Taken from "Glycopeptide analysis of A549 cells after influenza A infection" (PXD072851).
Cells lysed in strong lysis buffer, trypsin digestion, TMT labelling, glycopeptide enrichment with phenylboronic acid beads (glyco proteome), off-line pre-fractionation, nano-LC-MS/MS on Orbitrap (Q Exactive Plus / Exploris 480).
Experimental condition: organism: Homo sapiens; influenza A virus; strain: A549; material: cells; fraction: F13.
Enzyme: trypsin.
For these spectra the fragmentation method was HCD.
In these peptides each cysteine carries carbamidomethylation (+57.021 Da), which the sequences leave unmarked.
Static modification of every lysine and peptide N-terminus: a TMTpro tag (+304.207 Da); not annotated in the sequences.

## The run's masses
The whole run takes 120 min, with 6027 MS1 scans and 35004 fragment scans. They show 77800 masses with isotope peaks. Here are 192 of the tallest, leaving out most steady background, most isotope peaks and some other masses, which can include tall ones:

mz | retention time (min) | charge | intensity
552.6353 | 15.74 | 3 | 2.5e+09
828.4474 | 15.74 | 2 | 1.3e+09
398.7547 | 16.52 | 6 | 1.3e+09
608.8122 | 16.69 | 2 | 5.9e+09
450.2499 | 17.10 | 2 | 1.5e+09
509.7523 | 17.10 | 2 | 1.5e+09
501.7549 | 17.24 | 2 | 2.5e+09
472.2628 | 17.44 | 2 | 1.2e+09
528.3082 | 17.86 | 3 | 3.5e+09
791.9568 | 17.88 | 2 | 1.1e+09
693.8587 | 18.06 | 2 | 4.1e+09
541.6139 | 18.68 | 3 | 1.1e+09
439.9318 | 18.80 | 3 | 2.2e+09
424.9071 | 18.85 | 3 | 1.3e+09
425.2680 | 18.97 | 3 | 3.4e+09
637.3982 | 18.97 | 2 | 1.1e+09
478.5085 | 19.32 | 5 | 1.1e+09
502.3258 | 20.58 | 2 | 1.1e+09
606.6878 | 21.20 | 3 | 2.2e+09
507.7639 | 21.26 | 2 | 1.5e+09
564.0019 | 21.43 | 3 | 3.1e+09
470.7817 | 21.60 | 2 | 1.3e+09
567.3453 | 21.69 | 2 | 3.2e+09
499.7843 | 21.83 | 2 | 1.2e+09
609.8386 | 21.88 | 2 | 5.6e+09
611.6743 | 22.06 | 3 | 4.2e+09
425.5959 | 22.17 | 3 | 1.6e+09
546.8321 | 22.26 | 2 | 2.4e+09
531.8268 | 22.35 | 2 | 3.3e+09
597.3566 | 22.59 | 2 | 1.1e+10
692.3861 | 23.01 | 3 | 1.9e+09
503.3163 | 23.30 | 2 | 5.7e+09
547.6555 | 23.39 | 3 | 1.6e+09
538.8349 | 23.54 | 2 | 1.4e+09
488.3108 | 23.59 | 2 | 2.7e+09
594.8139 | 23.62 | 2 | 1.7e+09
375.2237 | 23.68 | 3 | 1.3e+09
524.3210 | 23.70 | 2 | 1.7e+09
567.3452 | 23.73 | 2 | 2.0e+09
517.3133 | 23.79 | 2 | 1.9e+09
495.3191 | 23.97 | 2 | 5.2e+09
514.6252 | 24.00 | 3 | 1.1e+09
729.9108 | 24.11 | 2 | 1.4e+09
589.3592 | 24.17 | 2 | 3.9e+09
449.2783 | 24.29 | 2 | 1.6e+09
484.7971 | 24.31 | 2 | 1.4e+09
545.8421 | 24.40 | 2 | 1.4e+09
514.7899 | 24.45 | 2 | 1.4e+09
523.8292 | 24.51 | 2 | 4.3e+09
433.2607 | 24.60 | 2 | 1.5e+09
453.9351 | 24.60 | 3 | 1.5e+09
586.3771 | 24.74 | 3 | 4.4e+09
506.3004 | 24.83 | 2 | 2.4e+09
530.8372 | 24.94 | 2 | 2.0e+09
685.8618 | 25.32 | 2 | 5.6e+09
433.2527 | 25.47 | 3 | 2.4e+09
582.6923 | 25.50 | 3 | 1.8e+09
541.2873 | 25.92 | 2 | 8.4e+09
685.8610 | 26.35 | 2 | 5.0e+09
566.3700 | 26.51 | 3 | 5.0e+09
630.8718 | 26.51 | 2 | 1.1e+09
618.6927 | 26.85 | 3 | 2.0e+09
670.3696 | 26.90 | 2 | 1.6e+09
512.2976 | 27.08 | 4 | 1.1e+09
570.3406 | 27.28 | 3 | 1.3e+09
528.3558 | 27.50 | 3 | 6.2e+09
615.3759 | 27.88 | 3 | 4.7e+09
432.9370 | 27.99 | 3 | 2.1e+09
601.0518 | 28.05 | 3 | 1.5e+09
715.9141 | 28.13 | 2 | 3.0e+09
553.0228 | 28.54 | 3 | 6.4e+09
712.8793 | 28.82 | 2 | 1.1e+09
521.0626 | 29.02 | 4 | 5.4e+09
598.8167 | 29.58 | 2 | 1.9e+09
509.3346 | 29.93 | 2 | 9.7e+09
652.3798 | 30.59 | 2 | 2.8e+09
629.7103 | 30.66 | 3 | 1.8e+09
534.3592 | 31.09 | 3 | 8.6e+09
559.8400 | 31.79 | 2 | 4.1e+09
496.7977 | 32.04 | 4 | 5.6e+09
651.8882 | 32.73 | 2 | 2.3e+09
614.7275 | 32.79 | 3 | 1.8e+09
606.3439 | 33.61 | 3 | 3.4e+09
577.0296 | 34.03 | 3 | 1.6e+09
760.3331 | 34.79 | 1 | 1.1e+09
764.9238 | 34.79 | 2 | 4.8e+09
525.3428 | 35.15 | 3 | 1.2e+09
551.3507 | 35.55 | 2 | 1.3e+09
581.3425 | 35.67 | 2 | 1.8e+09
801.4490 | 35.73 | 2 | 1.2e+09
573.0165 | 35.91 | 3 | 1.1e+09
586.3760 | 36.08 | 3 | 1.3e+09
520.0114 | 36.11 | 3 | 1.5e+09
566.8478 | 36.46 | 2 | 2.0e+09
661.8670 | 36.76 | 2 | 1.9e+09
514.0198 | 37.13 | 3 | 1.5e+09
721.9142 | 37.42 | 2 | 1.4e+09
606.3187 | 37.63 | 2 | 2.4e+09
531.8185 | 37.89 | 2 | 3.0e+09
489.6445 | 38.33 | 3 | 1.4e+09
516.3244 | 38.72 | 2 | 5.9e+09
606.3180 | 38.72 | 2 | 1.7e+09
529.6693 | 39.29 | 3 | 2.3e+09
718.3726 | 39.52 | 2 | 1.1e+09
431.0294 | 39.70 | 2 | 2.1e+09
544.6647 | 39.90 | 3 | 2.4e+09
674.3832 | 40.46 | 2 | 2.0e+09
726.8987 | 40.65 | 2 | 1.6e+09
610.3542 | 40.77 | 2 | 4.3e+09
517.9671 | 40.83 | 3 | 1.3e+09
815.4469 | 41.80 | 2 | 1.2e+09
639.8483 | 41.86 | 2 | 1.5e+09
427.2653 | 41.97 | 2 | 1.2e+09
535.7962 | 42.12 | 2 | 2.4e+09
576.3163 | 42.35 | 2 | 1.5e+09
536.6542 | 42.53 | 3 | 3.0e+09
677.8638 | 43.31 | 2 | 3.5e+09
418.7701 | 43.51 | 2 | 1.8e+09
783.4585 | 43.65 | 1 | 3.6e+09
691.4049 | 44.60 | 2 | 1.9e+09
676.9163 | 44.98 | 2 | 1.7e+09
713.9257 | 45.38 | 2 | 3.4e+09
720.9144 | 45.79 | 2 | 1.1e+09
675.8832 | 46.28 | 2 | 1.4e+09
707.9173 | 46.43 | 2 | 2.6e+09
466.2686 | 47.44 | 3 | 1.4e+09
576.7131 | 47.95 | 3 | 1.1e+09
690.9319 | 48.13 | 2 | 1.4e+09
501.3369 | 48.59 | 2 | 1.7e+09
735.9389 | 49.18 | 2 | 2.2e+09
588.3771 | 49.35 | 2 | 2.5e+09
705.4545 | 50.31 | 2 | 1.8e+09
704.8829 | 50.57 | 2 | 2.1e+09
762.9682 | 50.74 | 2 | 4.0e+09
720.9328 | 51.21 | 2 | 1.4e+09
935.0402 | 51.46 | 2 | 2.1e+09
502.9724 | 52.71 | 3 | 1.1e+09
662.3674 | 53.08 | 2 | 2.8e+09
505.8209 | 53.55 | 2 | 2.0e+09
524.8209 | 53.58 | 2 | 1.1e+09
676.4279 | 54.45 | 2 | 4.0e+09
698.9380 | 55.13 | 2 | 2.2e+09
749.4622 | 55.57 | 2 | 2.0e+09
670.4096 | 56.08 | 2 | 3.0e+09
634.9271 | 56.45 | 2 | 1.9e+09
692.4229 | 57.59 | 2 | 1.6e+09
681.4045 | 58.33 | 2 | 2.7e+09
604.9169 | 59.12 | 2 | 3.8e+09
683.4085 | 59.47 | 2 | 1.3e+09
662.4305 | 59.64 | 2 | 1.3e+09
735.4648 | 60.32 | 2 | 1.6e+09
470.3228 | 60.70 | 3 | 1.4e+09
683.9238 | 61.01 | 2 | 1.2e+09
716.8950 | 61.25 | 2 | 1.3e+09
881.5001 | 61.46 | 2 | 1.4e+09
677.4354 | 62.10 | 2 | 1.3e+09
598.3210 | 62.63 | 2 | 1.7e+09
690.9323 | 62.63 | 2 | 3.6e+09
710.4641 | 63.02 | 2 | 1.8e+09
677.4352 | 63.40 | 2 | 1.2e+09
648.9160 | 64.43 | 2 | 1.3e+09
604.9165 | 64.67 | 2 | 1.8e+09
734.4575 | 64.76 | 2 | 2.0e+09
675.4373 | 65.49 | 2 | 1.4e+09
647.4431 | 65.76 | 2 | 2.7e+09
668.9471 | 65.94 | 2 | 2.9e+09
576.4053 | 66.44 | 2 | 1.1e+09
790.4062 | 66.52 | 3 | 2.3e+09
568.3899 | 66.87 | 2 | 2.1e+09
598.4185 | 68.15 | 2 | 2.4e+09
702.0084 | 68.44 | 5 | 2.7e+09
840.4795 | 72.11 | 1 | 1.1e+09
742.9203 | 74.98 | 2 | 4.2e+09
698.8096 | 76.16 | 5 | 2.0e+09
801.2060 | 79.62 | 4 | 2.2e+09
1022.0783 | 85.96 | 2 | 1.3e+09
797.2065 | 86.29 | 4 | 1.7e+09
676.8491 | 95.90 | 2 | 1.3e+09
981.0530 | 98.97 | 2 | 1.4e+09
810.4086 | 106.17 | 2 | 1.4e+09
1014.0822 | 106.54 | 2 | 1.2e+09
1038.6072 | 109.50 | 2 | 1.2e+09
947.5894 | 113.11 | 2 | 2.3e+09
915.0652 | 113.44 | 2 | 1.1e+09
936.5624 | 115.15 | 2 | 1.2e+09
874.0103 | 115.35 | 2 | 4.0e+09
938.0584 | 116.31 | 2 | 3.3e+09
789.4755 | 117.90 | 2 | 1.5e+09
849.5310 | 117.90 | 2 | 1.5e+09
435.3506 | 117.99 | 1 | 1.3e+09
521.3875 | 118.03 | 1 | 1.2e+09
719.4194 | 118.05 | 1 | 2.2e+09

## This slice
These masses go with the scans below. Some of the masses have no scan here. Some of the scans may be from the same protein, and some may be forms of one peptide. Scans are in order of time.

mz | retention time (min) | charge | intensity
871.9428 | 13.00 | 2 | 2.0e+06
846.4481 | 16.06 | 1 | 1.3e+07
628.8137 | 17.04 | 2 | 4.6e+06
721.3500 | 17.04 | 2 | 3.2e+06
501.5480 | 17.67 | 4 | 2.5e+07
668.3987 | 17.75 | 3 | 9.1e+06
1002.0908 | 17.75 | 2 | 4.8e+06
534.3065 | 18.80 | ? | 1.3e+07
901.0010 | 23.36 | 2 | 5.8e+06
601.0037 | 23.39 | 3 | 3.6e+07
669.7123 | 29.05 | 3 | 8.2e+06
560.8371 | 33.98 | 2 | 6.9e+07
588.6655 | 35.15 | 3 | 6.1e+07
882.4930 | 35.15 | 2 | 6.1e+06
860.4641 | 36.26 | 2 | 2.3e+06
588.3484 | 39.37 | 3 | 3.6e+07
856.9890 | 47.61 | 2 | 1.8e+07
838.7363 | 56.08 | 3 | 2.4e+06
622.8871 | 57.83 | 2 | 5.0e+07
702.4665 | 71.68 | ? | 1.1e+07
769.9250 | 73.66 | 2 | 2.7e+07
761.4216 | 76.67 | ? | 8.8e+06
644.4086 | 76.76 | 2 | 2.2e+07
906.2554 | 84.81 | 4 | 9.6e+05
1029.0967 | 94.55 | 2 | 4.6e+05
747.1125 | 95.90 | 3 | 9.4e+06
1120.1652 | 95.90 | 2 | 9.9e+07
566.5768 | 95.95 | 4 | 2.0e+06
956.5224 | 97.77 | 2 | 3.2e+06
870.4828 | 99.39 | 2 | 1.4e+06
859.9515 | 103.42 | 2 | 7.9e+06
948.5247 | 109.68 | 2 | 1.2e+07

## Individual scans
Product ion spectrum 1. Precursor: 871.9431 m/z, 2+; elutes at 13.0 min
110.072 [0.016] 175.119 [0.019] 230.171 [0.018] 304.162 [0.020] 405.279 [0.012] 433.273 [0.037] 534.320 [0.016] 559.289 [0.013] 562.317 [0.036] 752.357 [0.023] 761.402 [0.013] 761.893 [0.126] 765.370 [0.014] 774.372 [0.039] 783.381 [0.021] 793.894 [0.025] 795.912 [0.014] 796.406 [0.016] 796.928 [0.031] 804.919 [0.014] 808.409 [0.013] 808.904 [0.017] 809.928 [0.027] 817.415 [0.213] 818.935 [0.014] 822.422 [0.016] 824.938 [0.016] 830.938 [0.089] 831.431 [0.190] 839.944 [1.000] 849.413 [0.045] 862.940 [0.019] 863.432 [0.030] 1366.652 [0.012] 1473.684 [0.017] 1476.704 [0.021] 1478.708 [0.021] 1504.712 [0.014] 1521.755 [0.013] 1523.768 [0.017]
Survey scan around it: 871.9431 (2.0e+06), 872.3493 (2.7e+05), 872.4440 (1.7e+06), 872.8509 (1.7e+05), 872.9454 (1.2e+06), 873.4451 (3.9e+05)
Proposed peptide: QEM(ox)ASASSSQR(me2)GR
Probability: 0.35
Runners-up: another sequence or form, 0.65
What each peak is: 175.12 [y(1)] | 405.28 [a(1)] | 433.27 [b(1)] | 534.32 [a(2)] | 562.32 [b(2)] | 839.94 [p-CH4SO 2+] | 849.41 [b(5)-H2O] | 862.94 [p-H2O 2+] | 863.43 [p-NH3 2+]

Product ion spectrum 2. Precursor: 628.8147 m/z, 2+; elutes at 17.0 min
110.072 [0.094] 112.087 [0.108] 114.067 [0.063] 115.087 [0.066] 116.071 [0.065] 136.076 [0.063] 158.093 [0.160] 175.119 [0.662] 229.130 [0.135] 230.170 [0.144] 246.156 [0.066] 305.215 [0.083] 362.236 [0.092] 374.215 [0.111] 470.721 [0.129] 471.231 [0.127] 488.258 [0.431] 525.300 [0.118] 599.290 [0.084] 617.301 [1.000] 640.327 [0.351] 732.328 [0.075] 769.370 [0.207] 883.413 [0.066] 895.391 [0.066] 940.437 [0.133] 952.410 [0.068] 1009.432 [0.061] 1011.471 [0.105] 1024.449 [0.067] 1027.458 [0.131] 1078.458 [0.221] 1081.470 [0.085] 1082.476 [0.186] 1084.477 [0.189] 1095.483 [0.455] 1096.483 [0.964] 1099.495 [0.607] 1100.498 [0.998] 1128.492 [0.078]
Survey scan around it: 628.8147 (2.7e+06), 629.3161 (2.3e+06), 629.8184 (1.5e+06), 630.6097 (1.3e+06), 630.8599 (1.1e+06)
Proposed peptide: GYDENGAAR
Probability: 0.99
Runners-up: -
What each peak is: 112.09 [Imm-R-NH3] | 136.08 [Imm-Y] | 158.09 [y(1)-NH3] | 175.12 [y(1)] | 229.13 [y(2)-NH3] | 246.16 [y(2)] | 305.22 [whole tag] | 362.24 [b(1)] | 374.22 [y(4)] | 471.23 [y(5)-NH3] | 488.26 [y(5)] | 525.30 [b(2)] | 599.29 [y(6)-H2O] | 617.30 [y(6)] | 640.33 [b(3)] | 732.33 [y(7)] | 769.37 [b(4)] | 883.41 [b(5)] | 895.39 [y(8)] | 940.44 [b(6)] | 1011.47 [b(7)]

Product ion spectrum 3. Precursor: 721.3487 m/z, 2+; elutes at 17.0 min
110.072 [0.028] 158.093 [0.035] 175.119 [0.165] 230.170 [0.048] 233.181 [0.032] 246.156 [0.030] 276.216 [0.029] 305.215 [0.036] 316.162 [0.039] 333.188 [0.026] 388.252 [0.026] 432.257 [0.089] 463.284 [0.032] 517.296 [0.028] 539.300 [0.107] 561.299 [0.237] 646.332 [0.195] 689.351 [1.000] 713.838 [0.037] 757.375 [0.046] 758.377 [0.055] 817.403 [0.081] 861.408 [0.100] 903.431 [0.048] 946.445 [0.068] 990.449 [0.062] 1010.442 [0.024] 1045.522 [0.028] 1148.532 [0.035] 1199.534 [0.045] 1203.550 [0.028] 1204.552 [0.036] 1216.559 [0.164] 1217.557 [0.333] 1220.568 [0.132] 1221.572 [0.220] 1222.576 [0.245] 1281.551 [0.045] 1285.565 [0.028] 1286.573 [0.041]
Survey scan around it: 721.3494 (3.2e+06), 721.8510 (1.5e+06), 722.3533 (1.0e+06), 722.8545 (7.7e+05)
Proposed peptide: M(ox)EGQDEVSAR
Probability: 0.99
Runners-up: -
What each peak is: 158.09 [y(1)-NH3] | 175.12 [y(1)] | 246.16 [y(2)] | 305.22 [whole tag] | 316.16 [y(3)-NH3] | 333.19 [y(3)] | 432.26 [y(4)] | 517.30 [b(2)-CH4SO] | 561.30 [y(5)] | 689.35 [p-CH4SO 2+] | 817.40 [b(5)-CH4SO] | 861.41 [y(8)] | 946.45 [b(6)-CH4SO] | 990.45 [y(9)] | 1010.44 [b(6)]

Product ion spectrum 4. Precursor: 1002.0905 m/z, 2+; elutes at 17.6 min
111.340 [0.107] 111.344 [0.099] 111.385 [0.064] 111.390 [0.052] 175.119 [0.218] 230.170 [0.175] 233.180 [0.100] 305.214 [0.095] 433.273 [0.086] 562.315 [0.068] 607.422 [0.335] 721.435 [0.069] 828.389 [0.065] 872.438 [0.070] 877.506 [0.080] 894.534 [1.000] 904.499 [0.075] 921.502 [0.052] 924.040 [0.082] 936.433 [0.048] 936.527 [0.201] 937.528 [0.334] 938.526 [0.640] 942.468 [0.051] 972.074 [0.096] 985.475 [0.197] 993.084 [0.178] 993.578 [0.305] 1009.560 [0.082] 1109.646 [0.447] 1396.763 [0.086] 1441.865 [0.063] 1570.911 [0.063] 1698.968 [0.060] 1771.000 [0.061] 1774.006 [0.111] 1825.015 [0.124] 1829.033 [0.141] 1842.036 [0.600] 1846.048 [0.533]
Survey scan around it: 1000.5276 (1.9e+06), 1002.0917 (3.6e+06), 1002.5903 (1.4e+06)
Proposed peptide: QEKDGTEKR
Probability: 0.99
Runners-up: -
What each peak is: 175.12 [y(1)] | 305.21 [whole tag] | 433.27 [b(1)] | 562.32 [b(2)] | 607.42 [y(2)] | 721.44 [y(7) 2+] | 877.51 [y(5)-NH3] | 894.53 [y(5)] | 993.08 [p-H2O 2+] | 993.58 [p-NH3 2+] | 1009.56 [y(6)] | 1109.65 [b(4)] | 1396.76 [b(7)] | 1441.87 [y(7)] | 1570.91 [y(8)]

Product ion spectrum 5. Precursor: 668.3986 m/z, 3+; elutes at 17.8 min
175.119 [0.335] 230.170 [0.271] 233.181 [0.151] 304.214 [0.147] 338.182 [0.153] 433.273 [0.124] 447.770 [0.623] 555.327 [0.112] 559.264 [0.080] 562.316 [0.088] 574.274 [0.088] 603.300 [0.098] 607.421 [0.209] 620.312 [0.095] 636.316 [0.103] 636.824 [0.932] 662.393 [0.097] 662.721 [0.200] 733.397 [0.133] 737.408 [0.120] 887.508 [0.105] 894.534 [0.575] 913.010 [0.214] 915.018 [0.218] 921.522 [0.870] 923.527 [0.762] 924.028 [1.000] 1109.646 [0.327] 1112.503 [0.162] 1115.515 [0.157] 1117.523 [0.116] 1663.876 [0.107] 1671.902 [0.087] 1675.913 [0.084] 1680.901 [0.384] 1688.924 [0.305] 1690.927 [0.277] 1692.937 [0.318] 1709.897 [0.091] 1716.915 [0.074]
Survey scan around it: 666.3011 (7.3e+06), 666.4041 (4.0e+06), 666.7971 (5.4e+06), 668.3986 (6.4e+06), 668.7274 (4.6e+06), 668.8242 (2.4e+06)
Same neutral mass as scan 4, in a different charge state and at about the same time. Shared peaks include scan 4's b(1), b(2), b(4), y(1), y(2) and y(5).
Proposed peptide: QEKDGTEKR
Probability: 0.99
Runners-up: -
What each peak is: 175.12 [y(1)] | 304.21 [y(2) 2+] | 433.27 [b(1)] | 447.77 [y(5) 2+] | 555.33 [b(4) 2+] | 562.32 [b(2)] | 607.42 [y(2)] | 662.39 [p-H2O 3+] | 662.72 [p-NH3 3+] | 894.53 [y(5)] | 1109.65 [b(4)]

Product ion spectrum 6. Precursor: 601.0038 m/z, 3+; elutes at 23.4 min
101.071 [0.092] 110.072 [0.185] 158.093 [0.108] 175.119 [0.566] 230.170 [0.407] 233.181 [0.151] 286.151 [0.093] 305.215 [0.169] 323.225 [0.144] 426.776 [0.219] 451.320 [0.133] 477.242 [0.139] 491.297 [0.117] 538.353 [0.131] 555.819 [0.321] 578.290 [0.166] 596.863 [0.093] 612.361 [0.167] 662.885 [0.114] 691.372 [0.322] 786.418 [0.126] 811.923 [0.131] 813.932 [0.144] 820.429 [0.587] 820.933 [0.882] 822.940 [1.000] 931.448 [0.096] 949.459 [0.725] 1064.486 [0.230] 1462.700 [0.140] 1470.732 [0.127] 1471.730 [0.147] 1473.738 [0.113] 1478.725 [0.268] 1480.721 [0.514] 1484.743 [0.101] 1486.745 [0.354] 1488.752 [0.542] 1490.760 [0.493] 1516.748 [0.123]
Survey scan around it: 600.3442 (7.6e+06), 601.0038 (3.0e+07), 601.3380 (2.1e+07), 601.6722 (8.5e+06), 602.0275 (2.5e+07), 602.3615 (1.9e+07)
Proposed peptide: KDEELTSSQR
Probability: 0.99
Runners-up: -
What each peak is: 101.07 [Imm-Q] | 158.09 [y(1)-NH3] | 175.12 [y(1)] | 286.15 [y(2)-NH3] | 305.22 [whole tag] | 426.78 [b(2) 2+] | 477.24 [y(4)] | 491.30 [b(3) 2+] | 555.82 [b(4) 2+] | 578.29 [y(5)] | 612.36 [b(5) 2+] | 662.89 [b(6) 2+] | 691.37 [y(6)] | 931.45 [y(8)-H2O] | 949.46 [y(8)] | 1064.49 [y(9)]

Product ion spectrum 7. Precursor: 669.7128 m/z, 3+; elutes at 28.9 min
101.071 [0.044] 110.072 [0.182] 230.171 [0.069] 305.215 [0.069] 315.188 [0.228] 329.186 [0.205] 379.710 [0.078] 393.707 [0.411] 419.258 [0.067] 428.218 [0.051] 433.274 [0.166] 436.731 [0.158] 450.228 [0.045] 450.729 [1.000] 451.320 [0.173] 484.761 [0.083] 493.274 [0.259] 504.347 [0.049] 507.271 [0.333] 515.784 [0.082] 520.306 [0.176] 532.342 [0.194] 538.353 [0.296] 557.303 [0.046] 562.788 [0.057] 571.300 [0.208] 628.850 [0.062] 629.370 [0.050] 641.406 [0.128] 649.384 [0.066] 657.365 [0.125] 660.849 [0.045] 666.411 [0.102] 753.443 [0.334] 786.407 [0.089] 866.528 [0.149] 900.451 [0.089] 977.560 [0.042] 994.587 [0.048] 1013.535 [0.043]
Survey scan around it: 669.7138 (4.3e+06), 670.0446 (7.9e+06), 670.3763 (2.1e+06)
Proposed peptide: NTHENIQLSQSK
Probability: 0.99
Runners-up: -
What each peak is: 101.07 [Imm-Q] | 110.07 [Imm-H] | 305.22 [whole tag] | 329.19 [b(3) 2+] | 393.71 [b(4) 2+] | 419.26 [b(1)] | 450.73 [b(5) 2+] | 451.32 [y(1)] | 507.27 [b(6) 2+] | 520.31 [b(2)] | 538.35 [y(2)] | 562.79 [b(7)-NH3 2+] | 571.30 [b(7) 2+] | 629.37 [a(3)] | 649.38 [y(3)-NH3] | 657.37 [b(3)] | 666.41 [y(3)] | 753.44 [y(4)] | 786.41 [b(4)] | 866.53 [y(5)] | 900.45 [b(5)] | 977.56 [y(6)-NH3] | 994.59 [y(6)] | 1013.54 [b(6)]

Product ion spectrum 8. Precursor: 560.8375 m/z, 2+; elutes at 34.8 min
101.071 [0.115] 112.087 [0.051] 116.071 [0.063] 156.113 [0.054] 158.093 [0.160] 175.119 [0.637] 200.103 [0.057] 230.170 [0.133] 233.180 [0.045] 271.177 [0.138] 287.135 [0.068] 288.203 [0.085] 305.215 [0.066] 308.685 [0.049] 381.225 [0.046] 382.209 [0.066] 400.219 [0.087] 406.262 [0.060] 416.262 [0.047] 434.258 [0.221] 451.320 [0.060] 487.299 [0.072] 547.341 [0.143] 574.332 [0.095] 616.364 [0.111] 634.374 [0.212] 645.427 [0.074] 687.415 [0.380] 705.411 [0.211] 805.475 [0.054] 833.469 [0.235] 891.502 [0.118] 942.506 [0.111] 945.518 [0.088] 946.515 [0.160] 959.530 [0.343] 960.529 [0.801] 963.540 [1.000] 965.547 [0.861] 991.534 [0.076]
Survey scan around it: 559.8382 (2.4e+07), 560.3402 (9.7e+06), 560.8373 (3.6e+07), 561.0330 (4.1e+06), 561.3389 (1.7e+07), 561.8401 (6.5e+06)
Proposed peptide: EISAQIR
Probability: 0.85
Runners-up: ELSAQIR, 0.15
The sequence fits with Ile and with Leu.
What each peak is (best match): 101.07 [Imm-Q] | 112.09 [Imm-R-NH3] | 158.09 [y(1)-NH3] | 175.12 [y(1)] | 271.18 [y(2)-NH3] | 287.14 [internal-SAQ] | 288.20 [y(2)] | 305.22 [whole tag] | 400.22 [internal-ISAQ] | 406.26 [a(1)] | 416.26 [y(3)] | 434.26 [b(1)] | 487.30 [y(4)] | 547.34 [b(2)] | 574.33 [y(5)] | 616.36 [b(3)-H2O] | 634.37 [b(3)] | 687.42 [y(6)] | 705.41 [b(4)] | 805.48 [a(5)] | 833.47 [b(5)]

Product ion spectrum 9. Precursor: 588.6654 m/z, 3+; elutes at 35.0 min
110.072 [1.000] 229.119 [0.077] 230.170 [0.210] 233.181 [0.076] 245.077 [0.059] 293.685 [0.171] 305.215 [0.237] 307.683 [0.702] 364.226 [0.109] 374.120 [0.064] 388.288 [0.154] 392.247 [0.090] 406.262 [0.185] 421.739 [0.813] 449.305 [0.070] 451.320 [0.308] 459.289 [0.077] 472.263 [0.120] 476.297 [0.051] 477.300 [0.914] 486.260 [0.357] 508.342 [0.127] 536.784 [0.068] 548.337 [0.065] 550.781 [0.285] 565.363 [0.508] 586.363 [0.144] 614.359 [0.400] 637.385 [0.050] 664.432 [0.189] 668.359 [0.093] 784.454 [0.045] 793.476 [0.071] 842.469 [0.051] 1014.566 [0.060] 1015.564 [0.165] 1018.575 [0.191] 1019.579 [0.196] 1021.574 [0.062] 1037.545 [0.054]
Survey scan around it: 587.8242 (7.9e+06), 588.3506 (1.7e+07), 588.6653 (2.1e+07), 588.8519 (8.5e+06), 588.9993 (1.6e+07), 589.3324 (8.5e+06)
Proposed peptide: TAHLDEEVNK
Probability: 0.99
Runners-up: -
What each peak is: 110.07 [Imm-H] | 229.12 [internal-LD] | 245.08 [internal-DE] | 305.22 [whole tag] | 307.68 [b(3) 2+] | 364.23 [b(4) 2+] | 374.12 [internal-DEE] | 406.26 [b(1)] | 421.74 [b(5) 2+] | 449.31 [a(2)] | 451.32 [y(1)] | 459.29 [b(2)-H2O] | 477.30 [b(2)] | 486.26 [b(6) 2+] | 548.34 [y(2)-NH3] | 550.78 [b(7) 2+] | 565.36 [y(2)] | 586.36 [a(3)] | 614.36 [b(3)] | 664.43 [y(3)] | 793.48 [y(4)] | 842.47 [b(5)] | 1037.55 [y(6)]

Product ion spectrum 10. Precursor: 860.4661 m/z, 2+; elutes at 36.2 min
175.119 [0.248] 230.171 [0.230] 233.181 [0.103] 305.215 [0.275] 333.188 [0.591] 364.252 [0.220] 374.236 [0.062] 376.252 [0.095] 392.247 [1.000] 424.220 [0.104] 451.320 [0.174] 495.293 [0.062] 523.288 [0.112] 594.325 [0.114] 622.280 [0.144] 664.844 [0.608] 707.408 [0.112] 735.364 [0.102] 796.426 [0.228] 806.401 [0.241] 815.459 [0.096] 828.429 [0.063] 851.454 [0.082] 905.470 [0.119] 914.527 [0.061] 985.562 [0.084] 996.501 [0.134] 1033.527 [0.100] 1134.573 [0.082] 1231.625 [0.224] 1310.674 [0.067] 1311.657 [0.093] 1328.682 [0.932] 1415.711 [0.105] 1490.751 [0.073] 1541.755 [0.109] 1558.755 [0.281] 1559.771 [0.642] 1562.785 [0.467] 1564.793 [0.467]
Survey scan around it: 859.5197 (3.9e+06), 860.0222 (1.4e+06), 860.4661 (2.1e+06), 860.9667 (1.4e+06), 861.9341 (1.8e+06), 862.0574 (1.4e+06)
Proposed peptide: SPPTQVAISSDSAR
Probability: 0.99
Runners-up: -
What each peak is: 175.12 [y(1)] | 305.22 [whole tag] | 333.19 [y(3)] | 364.25 [a(1)] | 392.25 [b(1)] | 424.22 [internal-PPTQ] | 523.29 [internal-PPTQV] | 594.33 [internal-PPTQVA] | 622.28 [y(6)] | 664.84 [y(13) 2+] | 735.36 [y(7)] | 806.40 [y(8)] | 815.46 [b(5)] | 851.45 [p-H2O 2+] | 905.47 [y(9)] | 914.53 [b(6)] | 985.56 [b(7)] | 1033.53 [y(10)] | 1134.57 [y(11)] | 1231.63 [y(12)] | 1310.67 [y(13)-H2O] | 1311.66 [y(13)-NH3] | 1328.68 [y(13)]

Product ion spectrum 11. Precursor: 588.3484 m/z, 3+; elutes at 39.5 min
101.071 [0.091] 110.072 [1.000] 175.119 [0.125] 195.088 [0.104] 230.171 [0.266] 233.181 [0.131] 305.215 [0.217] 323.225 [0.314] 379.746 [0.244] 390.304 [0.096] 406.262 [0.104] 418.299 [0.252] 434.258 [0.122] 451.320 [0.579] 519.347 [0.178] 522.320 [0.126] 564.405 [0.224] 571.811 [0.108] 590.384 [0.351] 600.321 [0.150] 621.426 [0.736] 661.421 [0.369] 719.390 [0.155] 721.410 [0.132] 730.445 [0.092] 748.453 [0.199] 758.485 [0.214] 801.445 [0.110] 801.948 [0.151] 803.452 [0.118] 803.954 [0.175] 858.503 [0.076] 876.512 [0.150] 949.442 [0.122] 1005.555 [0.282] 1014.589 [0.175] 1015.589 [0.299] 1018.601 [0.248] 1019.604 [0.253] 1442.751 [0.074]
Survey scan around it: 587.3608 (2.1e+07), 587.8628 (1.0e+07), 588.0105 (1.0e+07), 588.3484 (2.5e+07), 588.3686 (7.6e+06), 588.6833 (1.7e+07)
Proposed peptide: ITAASQEHGLK
Probability: 0.99
Runners-up: -
What each peak is: 101.07 [Imm-Q] | 110.07 [Imm-H] | 195.09 [internal-HG] | 305.22 [whole tag] | 379.75 [y(4) 2+] | 390.30 [a(1)] | 418.30 [b(1)] | 451.32 [y(1)] | 519.35 [b(2)] | 564.41 [y(2)] | 571.81 [b(8) 2+] | 590.38 [b(3)] | 600.32 [b(9) 2+] | 621.43 [y(3)] | 661.42 [b(4)] | 730.45 [b(5)-H2O] | 748.45 [b(5)] | 758.49 [y(4)] | 858.50 [b(6)-H2O] | 876.51 [b(6)] | 1005.56 [b(7)] | 1015.59 [y(6)]

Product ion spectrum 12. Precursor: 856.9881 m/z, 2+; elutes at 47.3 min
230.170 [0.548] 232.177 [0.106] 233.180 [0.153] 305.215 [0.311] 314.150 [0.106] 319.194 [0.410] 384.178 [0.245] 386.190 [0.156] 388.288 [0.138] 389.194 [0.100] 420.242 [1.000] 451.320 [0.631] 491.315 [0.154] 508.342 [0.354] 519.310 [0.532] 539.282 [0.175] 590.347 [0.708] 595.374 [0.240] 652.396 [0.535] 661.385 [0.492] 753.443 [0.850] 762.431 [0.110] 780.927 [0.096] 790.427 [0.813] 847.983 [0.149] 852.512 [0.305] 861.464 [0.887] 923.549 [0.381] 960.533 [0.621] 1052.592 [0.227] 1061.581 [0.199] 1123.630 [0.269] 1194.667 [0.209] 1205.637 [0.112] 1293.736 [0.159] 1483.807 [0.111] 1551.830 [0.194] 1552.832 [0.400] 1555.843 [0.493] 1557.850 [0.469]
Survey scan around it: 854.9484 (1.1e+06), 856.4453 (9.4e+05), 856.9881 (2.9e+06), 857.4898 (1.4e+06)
Proposed peptide: DVAAEAVTGSGK
Probability: 0.99
Runners-up: -
What each peak is: 305.22 [whole tag] | 420.24 [b(1)] | 451.32 [y(1)] | 491.32 [a(2)] | 508.34 [y(2)] | 519.31 [b(2)] | 590.35 [b(3)] | 595.37 [y(3)] | 652.40 [y(4)] | 661.39 [b(4)] | 753.44 [y(5)] | 762.43 [a(5)] | 790.43 [b(5)] | 847.98 [p-H2O 2+] | 852.51 [y(6)] | 861.46 [b(6)] | 923.55 [y(7)] | 960.53 [b(7)] | 1052.59 [y(8)] | 1061.58 [b(8)] | 1123.63 [y(9)] | 1194.67 [y(10)] | 1205.64 [b(10)] | 1293.74 [y(11)]

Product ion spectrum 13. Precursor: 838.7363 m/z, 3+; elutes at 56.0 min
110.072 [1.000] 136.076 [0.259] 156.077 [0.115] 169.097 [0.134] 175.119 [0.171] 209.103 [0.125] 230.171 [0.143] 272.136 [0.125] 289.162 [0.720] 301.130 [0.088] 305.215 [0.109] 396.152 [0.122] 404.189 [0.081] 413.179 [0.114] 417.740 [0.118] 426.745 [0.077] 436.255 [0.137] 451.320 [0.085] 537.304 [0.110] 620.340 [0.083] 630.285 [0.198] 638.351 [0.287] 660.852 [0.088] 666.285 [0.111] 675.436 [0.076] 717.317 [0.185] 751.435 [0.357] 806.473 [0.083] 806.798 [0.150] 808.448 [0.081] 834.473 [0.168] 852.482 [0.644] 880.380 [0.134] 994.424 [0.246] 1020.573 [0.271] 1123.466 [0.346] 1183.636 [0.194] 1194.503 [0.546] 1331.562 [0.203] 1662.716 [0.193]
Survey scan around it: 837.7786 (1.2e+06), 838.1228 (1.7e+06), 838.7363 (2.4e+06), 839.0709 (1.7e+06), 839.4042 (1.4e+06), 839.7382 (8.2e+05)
Proposed peptide: MTTLTPAYHAENYSPEDNR
Probability: 0.99
Runners-up: -
What each peak is: 110.07 [Imm-H] | 136.08 [Imm-Y] | 169.10 [internal-PA] | 175.12 [y(1)] | 209.10 [internal-HA] | 272.14 [y(2)-NH3] | 289.16 [y(2)] | 301.13 [internal-YH] | 305.22 [whole tag] | 404.19 [y(3)] | 436.26 [b(1)] | 537.30 [b(2)] | 620.34 [b(3)-H2O] | 630.29 [y(5)] | 638.35 [b(3)] | 660.85 [b(9) 2+] | 666.29 [y(11) 2+] | 717.32 [y(6)] | 751.44 [b(4)] | 834.47 [b(5)-H2O] | 852.48 [b(5)] | 880.38 [y(7)] | 994.42 [y(8)] | 1020.57 [b(7)] | 1123.47 [y(9)] | 1183.64 [b(8)] | 1194.50 [y(10)] | 1331.56 [y(11)] | 1662.72 [y(14)]

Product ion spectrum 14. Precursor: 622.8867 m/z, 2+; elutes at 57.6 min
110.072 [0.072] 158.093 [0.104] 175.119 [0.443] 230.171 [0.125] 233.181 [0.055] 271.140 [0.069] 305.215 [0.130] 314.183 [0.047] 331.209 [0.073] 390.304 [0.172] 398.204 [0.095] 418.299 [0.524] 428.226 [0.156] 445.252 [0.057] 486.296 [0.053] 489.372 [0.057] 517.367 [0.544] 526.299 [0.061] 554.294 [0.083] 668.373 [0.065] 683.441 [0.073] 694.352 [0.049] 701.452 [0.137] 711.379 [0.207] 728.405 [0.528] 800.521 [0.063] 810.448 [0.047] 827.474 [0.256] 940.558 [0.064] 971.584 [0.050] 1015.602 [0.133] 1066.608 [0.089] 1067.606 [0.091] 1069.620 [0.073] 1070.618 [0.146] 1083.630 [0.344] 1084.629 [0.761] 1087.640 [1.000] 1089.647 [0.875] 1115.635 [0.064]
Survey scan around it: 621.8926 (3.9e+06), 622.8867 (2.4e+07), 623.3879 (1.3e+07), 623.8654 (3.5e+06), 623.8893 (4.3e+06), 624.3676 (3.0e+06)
Proposed peptide: LVPSVNGVR
Probability: 0.99
Runners-up: -
What each peak is: 158.09 [y(1)-NH3] | 175.12 [y(1)] | 271.14 [internal-VNG] | 305.22 [whole tag] | 314.18 [y(3)-NH3] | 331.21 [y(3)] | 390.30 [a(1)] | 398.20 [internal-PSVN] | 418.30 [b(1)] | 428.23 [y(4)-NH3] | 445.25 [y(4)] | 489.37 [a(2)] | 517.37 [b(2)] | 554.29 [internal-PSVNGV] | 683.44 [b(4)-H2O] | 701.45 [b(4)] | 711.38 [y(7)-NH3] | 728.41 [y(7)] | 800.52 [b(5)] | 810.45 [y(8)-NH3] | 827.47 [y(8)] | 971.58 [b(7)]

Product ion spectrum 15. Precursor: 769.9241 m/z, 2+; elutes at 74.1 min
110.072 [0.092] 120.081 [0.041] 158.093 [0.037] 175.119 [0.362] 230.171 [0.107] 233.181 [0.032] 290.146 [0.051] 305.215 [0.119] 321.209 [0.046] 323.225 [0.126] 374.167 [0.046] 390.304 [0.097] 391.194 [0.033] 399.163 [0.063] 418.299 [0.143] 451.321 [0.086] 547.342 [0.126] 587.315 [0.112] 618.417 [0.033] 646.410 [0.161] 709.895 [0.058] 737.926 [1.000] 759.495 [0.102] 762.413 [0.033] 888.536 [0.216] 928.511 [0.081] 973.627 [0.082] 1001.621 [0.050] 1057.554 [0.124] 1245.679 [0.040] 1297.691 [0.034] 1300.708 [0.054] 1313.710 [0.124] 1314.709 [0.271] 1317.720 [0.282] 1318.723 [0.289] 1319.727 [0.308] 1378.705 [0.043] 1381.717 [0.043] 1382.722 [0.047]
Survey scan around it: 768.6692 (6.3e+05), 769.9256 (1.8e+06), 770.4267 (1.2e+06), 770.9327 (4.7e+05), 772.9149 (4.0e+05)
Proposed peptide: IEVIEIM(ox)TDR
Probability: 0.99
Runners-up: -
What each peak is: 158.09 [y(1)-NH3] | 175.12 [y(1)] | 290.15 [y(2)] | 305.22 [whole tag] | 374.17 [y(3)-NH3] | 390.30 [a(1)] | 391.19 [y(3)] | 418.30 [b(1)] | 547.34 [b(2)] | 587.32 [y(5)-CH4SO] | 618.42 [a(3)] | 646.41 [b(3)] | 737.93 [p-CH4SO 2+] | 759.50 [b(4)] | 888.54 [b(5)] | 928.51 [y(8)-CH4SO] | 973.63 [a(6)] | 1001.62 [b(6)] | 1057.55 [y(9)-CH4SO]

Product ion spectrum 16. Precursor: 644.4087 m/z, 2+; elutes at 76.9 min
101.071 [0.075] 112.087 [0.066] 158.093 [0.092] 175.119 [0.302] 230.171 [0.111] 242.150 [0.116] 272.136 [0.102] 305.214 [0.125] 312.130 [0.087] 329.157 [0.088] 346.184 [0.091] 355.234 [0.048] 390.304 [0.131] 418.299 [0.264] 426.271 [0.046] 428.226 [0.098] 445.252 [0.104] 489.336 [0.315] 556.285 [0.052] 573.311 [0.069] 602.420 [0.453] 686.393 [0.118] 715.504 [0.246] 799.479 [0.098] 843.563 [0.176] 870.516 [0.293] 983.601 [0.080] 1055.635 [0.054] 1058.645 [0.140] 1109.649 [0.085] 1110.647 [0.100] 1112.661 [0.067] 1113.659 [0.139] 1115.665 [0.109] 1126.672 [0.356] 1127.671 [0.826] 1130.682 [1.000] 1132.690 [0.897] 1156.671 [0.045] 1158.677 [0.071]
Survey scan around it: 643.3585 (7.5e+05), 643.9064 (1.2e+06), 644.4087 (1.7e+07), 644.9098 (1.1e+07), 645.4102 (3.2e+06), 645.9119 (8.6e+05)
Proposed peptide: LAILQVGNR
Probability: 0.99
Runners-up: -
What each peak is: 101.07 [Imm-Q] | 112.09 [Imm-R-NH3] | 158.09 [y(1)-NH3] | 175.12 [y(1)] | 272.14 [y(2)-NH3] | 305.21 [whole tag] | 329.16 [y(3)-NH3] | 346.18 [y(3)] | 355.23 [internal-ILQ] | 390.30 [a(1)] | 418.30 [b(1)] | 426.27 [internal-AILQ] | 428.23 [y(4)-NH3] | 445.25 [y(4)] | 489.34 [b(2)] | 556.29 [y(5)-NH3] | 573.31 [y(5)] | 602.42 [b(3)] | 686.39 [y(6)] | 715.50 [b(4)] | 799.48 [y(7)] | 843.56 [b(5)] | 870.52 [y(8)]

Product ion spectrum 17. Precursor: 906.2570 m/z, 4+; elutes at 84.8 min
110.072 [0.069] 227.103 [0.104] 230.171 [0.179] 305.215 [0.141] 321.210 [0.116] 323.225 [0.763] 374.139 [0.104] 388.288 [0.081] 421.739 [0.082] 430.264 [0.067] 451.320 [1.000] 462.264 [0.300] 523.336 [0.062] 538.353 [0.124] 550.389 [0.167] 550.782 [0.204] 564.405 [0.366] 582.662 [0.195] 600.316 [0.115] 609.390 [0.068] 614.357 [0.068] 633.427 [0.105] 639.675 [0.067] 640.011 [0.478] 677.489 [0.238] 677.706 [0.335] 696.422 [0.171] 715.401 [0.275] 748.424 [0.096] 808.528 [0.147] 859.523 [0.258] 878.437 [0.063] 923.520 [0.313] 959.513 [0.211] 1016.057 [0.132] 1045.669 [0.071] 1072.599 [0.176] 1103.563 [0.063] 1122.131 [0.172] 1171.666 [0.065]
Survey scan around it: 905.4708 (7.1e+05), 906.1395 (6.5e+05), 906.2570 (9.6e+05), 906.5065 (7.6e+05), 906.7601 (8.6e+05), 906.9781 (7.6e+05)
Relative to scan 9, this peptide measures about 1858.02 Da heavier. Shared peaks include scan 9's b(3), b(5) 2+, b(7) 2+ and y(1).
Proposed peptide: TAHLDEEVNKGDILVVATGQPEM(ox)VK
Probability: 0.99
Runners-up: -
What each peak is: 110.07 [Imm-H] | 227.10 [internal-PE] | 305.22 [whole tag] | 374.14 [internal-PEM(ox)] | 421.74 [b(5) 2+] | 430.26 [y(5)-CH4SO 2+] | 451.32 [y(1)] | 462.26 [y(5) 2+] | 550.39 [y(2)] | 550.78 [b(7) 2+] | 582.66 [b(10) 3+] | 600.32 [b(8) 2+] | 614.36 [b(3)] | 633.43 [y(3)-CH4SO] | 640.01 [b(12) 3+] | 677.71 [b(13) 3+] | 715.40 [b(14) 3+] | 748.42 [b(15) 3+] | 859.52 [y(5)-CH4SO] | 923.52 [y(5)] | 959.51 [b(12) 2+] | 1016.06 [b(13) 2+] | 1072.60 [b(14) 2+] | 1122.13 [b(15) 2+] | 1171.67 [b(16) 2+]

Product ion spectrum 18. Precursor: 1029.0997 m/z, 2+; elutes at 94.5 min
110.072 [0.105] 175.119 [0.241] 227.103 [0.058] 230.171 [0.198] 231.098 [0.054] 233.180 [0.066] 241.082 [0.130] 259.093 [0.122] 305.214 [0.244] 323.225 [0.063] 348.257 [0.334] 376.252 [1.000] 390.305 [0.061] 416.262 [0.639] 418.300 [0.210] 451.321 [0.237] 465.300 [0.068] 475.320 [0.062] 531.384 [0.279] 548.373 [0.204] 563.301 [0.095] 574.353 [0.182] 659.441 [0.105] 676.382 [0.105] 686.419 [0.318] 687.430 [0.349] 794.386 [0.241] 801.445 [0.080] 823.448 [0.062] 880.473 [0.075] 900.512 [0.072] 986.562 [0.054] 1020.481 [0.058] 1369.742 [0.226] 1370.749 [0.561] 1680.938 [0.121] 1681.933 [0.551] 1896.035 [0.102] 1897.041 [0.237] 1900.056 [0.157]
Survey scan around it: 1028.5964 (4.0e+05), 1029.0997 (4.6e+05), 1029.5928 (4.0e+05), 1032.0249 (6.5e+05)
Proposed peptide: APTLPGSAATLQLDGLAR isolated at M+1
Probability: 0.70
Runners-up: another sequence or form, 0.30
What each peak is: 175.12 [y(1)] | 305.21 [whole tag] | 348.26 [a(1)] | 376.25 [b(1)] | 416.26 [y(4)] | 574.35 [b(3)] | 659.44 [a(4)] | 687.43 [b(4)] | 986.56 [y(9)] | 1369.74 [y(14)] | 1370.75 [y(14) M+1] | 1680.94 [y(17)] | 1681.93 [y(17) M+1]

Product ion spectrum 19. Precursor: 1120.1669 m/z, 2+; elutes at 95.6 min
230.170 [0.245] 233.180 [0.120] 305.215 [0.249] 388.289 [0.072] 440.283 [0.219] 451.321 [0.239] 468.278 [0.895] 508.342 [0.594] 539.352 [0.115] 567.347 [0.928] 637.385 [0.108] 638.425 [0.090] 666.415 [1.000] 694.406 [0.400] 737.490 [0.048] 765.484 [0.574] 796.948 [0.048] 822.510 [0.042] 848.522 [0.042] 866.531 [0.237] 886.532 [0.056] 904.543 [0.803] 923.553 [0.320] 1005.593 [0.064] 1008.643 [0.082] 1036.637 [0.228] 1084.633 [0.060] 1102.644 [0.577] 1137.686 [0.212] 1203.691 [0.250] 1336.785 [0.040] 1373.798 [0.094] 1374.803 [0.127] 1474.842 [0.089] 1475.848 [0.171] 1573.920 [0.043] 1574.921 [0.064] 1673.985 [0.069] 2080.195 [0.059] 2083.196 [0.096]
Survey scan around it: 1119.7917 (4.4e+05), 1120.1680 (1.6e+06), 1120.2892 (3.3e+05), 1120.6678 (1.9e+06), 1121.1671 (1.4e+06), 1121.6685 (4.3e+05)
Proposed peptide: YVVVTGITPTPLGEGK
Probability: 0.99
Runners-up: -
What each peak is: 305.22 [whole tag] | 440.28 [a(1)] | 451.32 [y(1)] | 468.28 [b(1)] | 508.34 [y(2)] | 539.35 [a(2)] | 567.35 [b(2)] | 637.39 [y(3)] | 638.43 [a(3)] | 666.42 [b(3)] | 694.41 [y(4)] | 737.49 [a(4)] | 765.48 [b(4)] | 848.52 [b(5)-H2O] | 866.53 [b(5)] | 886.53 [y(15) 2+] | 904.54 [y(6)] | 923.55 [b(6)] | 1005.59 [y(7)] | 1008.64 [a(7)] | 1036.64 [b(7)] | 1084.63 [y(8)-H2O] | 1102.64 [y(8)] | 1137.69 [b(8)] | 1203.69 [y(9)] | 1373.80 [y(11)] | 1374.80 [y(11) M+1] | 1474.84 [y(12)] | 1573.92 [y(13)] | 1574.92 [y(13) M+1]

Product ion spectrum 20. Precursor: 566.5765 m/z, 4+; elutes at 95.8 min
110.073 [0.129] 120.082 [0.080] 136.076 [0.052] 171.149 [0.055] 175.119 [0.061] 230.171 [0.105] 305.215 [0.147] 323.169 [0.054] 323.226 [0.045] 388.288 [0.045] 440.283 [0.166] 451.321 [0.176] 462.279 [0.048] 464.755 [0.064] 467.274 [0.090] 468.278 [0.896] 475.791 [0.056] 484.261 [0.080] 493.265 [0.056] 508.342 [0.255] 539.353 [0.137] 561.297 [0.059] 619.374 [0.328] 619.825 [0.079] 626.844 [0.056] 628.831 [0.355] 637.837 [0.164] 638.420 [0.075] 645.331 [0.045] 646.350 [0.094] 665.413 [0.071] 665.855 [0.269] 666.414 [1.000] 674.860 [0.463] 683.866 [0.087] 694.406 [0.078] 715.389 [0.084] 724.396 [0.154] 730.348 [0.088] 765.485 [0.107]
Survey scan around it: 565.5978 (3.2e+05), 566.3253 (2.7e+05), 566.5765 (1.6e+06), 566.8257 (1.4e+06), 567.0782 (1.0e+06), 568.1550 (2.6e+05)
Proposed peptide: YVVVTGITPTPLGEGK with an aluminium ion in place of three protons (+23.958 Da); the site is not settled
Probability: 0.40
Runners-up: another sequence or form, 0.60
What each peak is: 136.08 [Imm-Y] | 305.22 [whole tag] | 440.28 [a(1)] | 451.32 [y(1)] | 464.76 [y(6) 2+] | 468.28 [b(1)] | 508.34 [y(2)] | 539.35 [a(2)] | 638.42 [a(3)] | 666.41 [b(3)] | 765.49 [b(4)]

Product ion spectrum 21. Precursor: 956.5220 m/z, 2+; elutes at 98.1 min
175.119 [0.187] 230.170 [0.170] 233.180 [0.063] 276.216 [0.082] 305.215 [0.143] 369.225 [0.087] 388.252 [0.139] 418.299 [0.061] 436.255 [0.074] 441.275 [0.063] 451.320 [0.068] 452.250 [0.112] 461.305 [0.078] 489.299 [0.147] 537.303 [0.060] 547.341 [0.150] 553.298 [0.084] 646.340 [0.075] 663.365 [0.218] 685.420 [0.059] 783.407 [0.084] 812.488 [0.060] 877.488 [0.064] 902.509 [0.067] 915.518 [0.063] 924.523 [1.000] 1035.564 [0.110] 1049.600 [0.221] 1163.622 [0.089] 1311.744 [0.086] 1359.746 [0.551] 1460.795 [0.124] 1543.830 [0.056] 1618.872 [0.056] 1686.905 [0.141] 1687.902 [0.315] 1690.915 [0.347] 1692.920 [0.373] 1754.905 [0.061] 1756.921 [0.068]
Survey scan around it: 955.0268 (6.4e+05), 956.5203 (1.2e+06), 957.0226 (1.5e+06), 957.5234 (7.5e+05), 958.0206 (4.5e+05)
Proposed peptide: M(ox)TPVQSATIPLFMR
Probability: 0.99
Runners-up: -
What each peak is: 175.12 [y(1)] | 305.22 [whole tag] | 452.25 [b(1)] | 489.30 [b(2)-CH4SO] | 553.30 [b(2)] | 646.34 [y(5)-NH3] | 663.37 [y(5)] | 685.42 [b(4)-CH4SO] | 924.52 [p-CH4SO 2+] | 1163.62 [y(10)] | 1359.75 [y(12)] | 1460.80 [y(13)]

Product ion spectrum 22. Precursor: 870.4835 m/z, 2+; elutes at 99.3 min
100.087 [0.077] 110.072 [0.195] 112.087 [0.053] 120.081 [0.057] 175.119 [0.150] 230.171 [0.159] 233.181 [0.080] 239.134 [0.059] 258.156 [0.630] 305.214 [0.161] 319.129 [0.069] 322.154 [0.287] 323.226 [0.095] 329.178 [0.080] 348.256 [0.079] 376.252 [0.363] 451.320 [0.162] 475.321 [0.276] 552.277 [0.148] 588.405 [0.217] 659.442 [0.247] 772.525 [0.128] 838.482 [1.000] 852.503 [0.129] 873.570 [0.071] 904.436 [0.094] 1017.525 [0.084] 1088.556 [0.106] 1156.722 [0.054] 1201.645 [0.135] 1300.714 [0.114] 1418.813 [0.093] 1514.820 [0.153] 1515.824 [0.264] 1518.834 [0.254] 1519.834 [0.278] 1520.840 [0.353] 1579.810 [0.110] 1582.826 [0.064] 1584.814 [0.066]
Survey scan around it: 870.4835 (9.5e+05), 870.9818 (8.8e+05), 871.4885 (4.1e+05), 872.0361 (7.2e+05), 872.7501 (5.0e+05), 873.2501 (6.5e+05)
Proposed peptide: AVLALTTSLEDM(ox)R
Probability: 0.99
Runners-up: -
What each peak is: 112.09 [Imm-R-NH3] | 175.12 [y(1)] | 258.16 [y(2)-CH4SO] | 305.21 [whole tag] | 322.15 [y(2)] | 348.26 [a(1)] | 376.25 [b(1)] | 475.32 [b(2)] | 588.41 [b(3)] | 659.44 [b(4)] | 772.53 [b(5)] | 838.48 [p-CH4SO 2+] | 873.57 [b(6)] | 904.44 [y(8)-CH4SO] | 1017.53 [y(9)-CH4SO] | 1088.56 [y(10)-CH4SO] | 1156.72 [b(9)-H2O] | 1201.65 [y(11)-CH4SO] | 1300.71 [y(12)-CH4SO] | 1418.81 [b(11)]

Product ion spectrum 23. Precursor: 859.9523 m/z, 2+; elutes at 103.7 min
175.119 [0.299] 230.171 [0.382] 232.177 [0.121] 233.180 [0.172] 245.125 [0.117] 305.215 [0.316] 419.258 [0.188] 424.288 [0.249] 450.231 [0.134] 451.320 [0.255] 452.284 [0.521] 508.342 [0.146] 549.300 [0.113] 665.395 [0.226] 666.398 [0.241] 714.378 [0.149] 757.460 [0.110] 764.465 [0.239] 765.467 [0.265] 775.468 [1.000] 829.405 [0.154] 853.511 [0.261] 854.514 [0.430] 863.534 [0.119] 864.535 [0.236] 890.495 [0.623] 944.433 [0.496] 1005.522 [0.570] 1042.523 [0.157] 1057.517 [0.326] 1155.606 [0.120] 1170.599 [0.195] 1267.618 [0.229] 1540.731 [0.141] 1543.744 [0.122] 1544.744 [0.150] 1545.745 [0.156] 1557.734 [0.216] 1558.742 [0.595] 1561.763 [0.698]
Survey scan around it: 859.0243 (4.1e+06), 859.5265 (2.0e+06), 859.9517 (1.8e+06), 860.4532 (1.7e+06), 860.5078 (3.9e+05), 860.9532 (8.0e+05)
Proposed peptide: FFDDDLLVSTSR
Probability: 0.99
Runners-up: -
What each peak is: 175.12 [y(1)] | 245.13 [y(2)-NH3] | 305.22 [whole tag] | 424.29 [a(1)] | 450.23 [y(4)] | 452.28 [b(1)] | 549.30 [y(5)] | 714.38 [b(3)] | 757.46 [y(7)-H2O] | 775.47 [y(7)] | 829.41 [b(4)] | 890.50 [y(8)] | 944.43 [b(5)] | 1005.52 [y(9)] | 1057.52 [b(6)] | 1170.60 [b(7)] | 1267.62 [y(11)]
Another precursor seems to contribute: FVNVVPTFGK [z=2] - 451.32 [y(1)] | 508.34 [y(2)] | 665.40 [b(3)] | 764.47 [b(4)] | 853.51 [y(5)] | 863.53 [b(5)]

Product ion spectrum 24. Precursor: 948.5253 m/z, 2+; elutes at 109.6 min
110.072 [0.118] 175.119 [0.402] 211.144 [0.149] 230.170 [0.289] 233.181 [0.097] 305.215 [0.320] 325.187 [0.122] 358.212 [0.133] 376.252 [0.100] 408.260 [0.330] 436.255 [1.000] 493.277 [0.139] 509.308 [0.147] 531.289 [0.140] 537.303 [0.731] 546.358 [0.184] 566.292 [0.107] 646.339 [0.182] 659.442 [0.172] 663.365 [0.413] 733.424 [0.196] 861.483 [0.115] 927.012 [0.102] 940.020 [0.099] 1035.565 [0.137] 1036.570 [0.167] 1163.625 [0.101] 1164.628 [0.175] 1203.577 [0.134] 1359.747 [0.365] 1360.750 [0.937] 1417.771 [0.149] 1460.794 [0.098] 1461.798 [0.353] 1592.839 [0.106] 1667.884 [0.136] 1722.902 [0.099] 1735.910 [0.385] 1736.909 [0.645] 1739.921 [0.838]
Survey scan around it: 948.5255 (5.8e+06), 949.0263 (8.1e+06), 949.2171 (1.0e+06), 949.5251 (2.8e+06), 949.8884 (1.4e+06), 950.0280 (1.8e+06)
Compared with scan 21, the neutral mass is about 15.99 Da lighter. The peaks in common include scan 21's y(1), y(5), y(10), y(12) and y(13). Moved by the same mass: that scan's b(1) to 436.26, b(2) to 537.30.
Proposed peptide: MTPVQSATIPLFMR
Probability: 0.90
Runners-up: -
What each peak is: 175.12 [y(1)] | 211.14 [internal-IP] | 305.22 [whole tag] | 325.19 [internal-PVQ] | 358.21 [internal-PLF] | 408.26 [a(1)] | 436.26 [b(1)] | 509.31 [a(2)] | 537.30 [b(2)] | 646.34 [y(5)-NH3] | 663.37 [y(5)] | 733.42 [b(4)] | 861.48 [b(5)] | 940.02 [p-NH3 2+] | 1035.57 [y(9)] | 1036.57 [y(9) M+1] | 1163.63 [y(10)] | 1359.75 [y(12)] | 1460.79 [y(13)]

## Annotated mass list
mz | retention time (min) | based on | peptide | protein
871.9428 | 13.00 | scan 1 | QEM(ox)ASASSSQR(me2)GR (only a guess) | HNRNPA1 (or a close relative), if the peptide is right
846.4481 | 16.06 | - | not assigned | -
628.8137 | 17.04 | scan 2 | GYDENGAAR | MBOAT2
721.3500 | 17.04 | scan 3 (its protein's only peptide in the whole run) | M(ox)EGQDEVSAR | LMBR1 (rests on one peptide)
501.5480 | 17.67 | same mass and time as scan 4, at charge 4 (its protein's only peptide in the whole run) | QEKDGTEKR | HMGA1 (rests on one peptide)
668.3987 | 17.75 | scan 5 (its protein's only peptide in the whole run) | QEKDGTEKR | HMGA1 (rests on one peptide)
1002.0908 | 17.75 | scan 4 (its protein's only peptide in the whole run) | QEKDGTEKR | HMGA1 (rests on one peptide)
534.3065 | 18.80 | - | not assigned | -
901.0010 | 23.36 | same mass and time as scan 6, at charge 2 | KDEELTSSQR | MBOAT2
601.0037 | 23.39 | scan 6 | KDEELTSSQR | MBOAT2
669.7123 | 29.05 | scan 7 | NTHENIQLSQSK | MBOAT2
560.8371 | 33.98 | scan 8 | EISAQIR | MTHFD1 (or a close relative)
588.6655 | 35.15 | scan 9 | TAHLDEEVNK | MTHFD1
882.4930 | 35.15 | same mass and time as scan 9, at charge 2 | TAHLDEEVNK | MTHFD1
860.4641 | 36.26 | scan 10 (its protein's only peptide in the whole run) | SPPTQVAISSDSAR | CCDC9B (rests on one peptide)
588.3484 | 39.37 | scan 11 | ITAASQEHGLK | MRPL20
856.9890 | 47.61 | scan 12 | DVAAEAVTGSGK | DDX55
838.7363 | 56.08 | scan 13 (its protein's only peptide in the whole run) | MTTLTPAYHAENYSPEDNR | NADSYN1 (rests on one peptide)
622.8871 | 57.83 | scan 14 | LVPSVNGVR | MTHFD1
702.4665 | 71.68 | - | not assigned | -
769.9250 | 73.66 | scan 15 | IEVIEIM(ox)TDR | HNRNPA1 (or a close relative)
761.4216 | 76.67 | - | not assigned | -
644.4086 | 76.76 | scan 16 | LAILQVGNR | MTHFD1
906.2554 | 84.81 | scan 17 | TAHLDEEVNKGDILVVATGQPEM(ox)VK | MTHFD1
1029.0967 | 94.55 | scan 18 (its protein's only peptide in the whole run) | APTLPGSAATLQLDGLAR isolated at M+1 (uncertain) | MED16, if the peptide is right (rests on one peptide)
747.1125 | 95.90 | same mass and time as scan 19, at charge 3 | YVVVTGITPTPLGEGK | MTHFD1
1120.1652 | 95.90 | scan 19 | YVVVTGITPTPLGEGK | MTHFD1
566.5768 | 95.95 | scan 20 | YVVVTGITPTPLGEGK with an aluminium ion in place of three protons (+23.958 Da); the site is not settled (only a guess) | MTHFD1, if the peptide is right
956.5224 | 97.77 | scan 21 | M(ox)TPVQSATIPLFMR | DDX55
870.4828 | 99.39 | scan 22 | AVLALTTSLEDM(ox)R | MTHFD1
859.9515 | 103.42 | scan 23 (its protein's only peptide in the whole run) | FFDDDLLVSTSR | PDE6D (rests on one peptide)
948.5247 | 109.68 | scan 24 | MTPVQSATIPLFMR | DDX55

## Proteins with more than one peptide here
- Scans 2, 6 and 7: 3 peptides of Membrane-bound glycerophospholipid O-acyltransferase 2 (MBOAT2, Q6ZWT7). These scans cover residues 155-164, 308-316 and 473-484 of its 520 residues.
- Scans 8, 9, 14, 16, 17, 19 and 22: 7 peptides of C-1-tetrahydrofolate synthase, cytoplasmic (MTHFD1, P11586). These scans cover residues 11-17, 38-46, 199-223, 371-386, 479-487 and 571-583 of its 935 residues. 1 of the peptides could also come from a close relative. Scan 20 may belong here too.
- Scans 12, 21 and 24: 2 peptides of ATP-dependent RNA helicase DDX55 (DDX55, Q8NHQ9). These scans cover residues 32-45 and 48-59 of its 600 residues.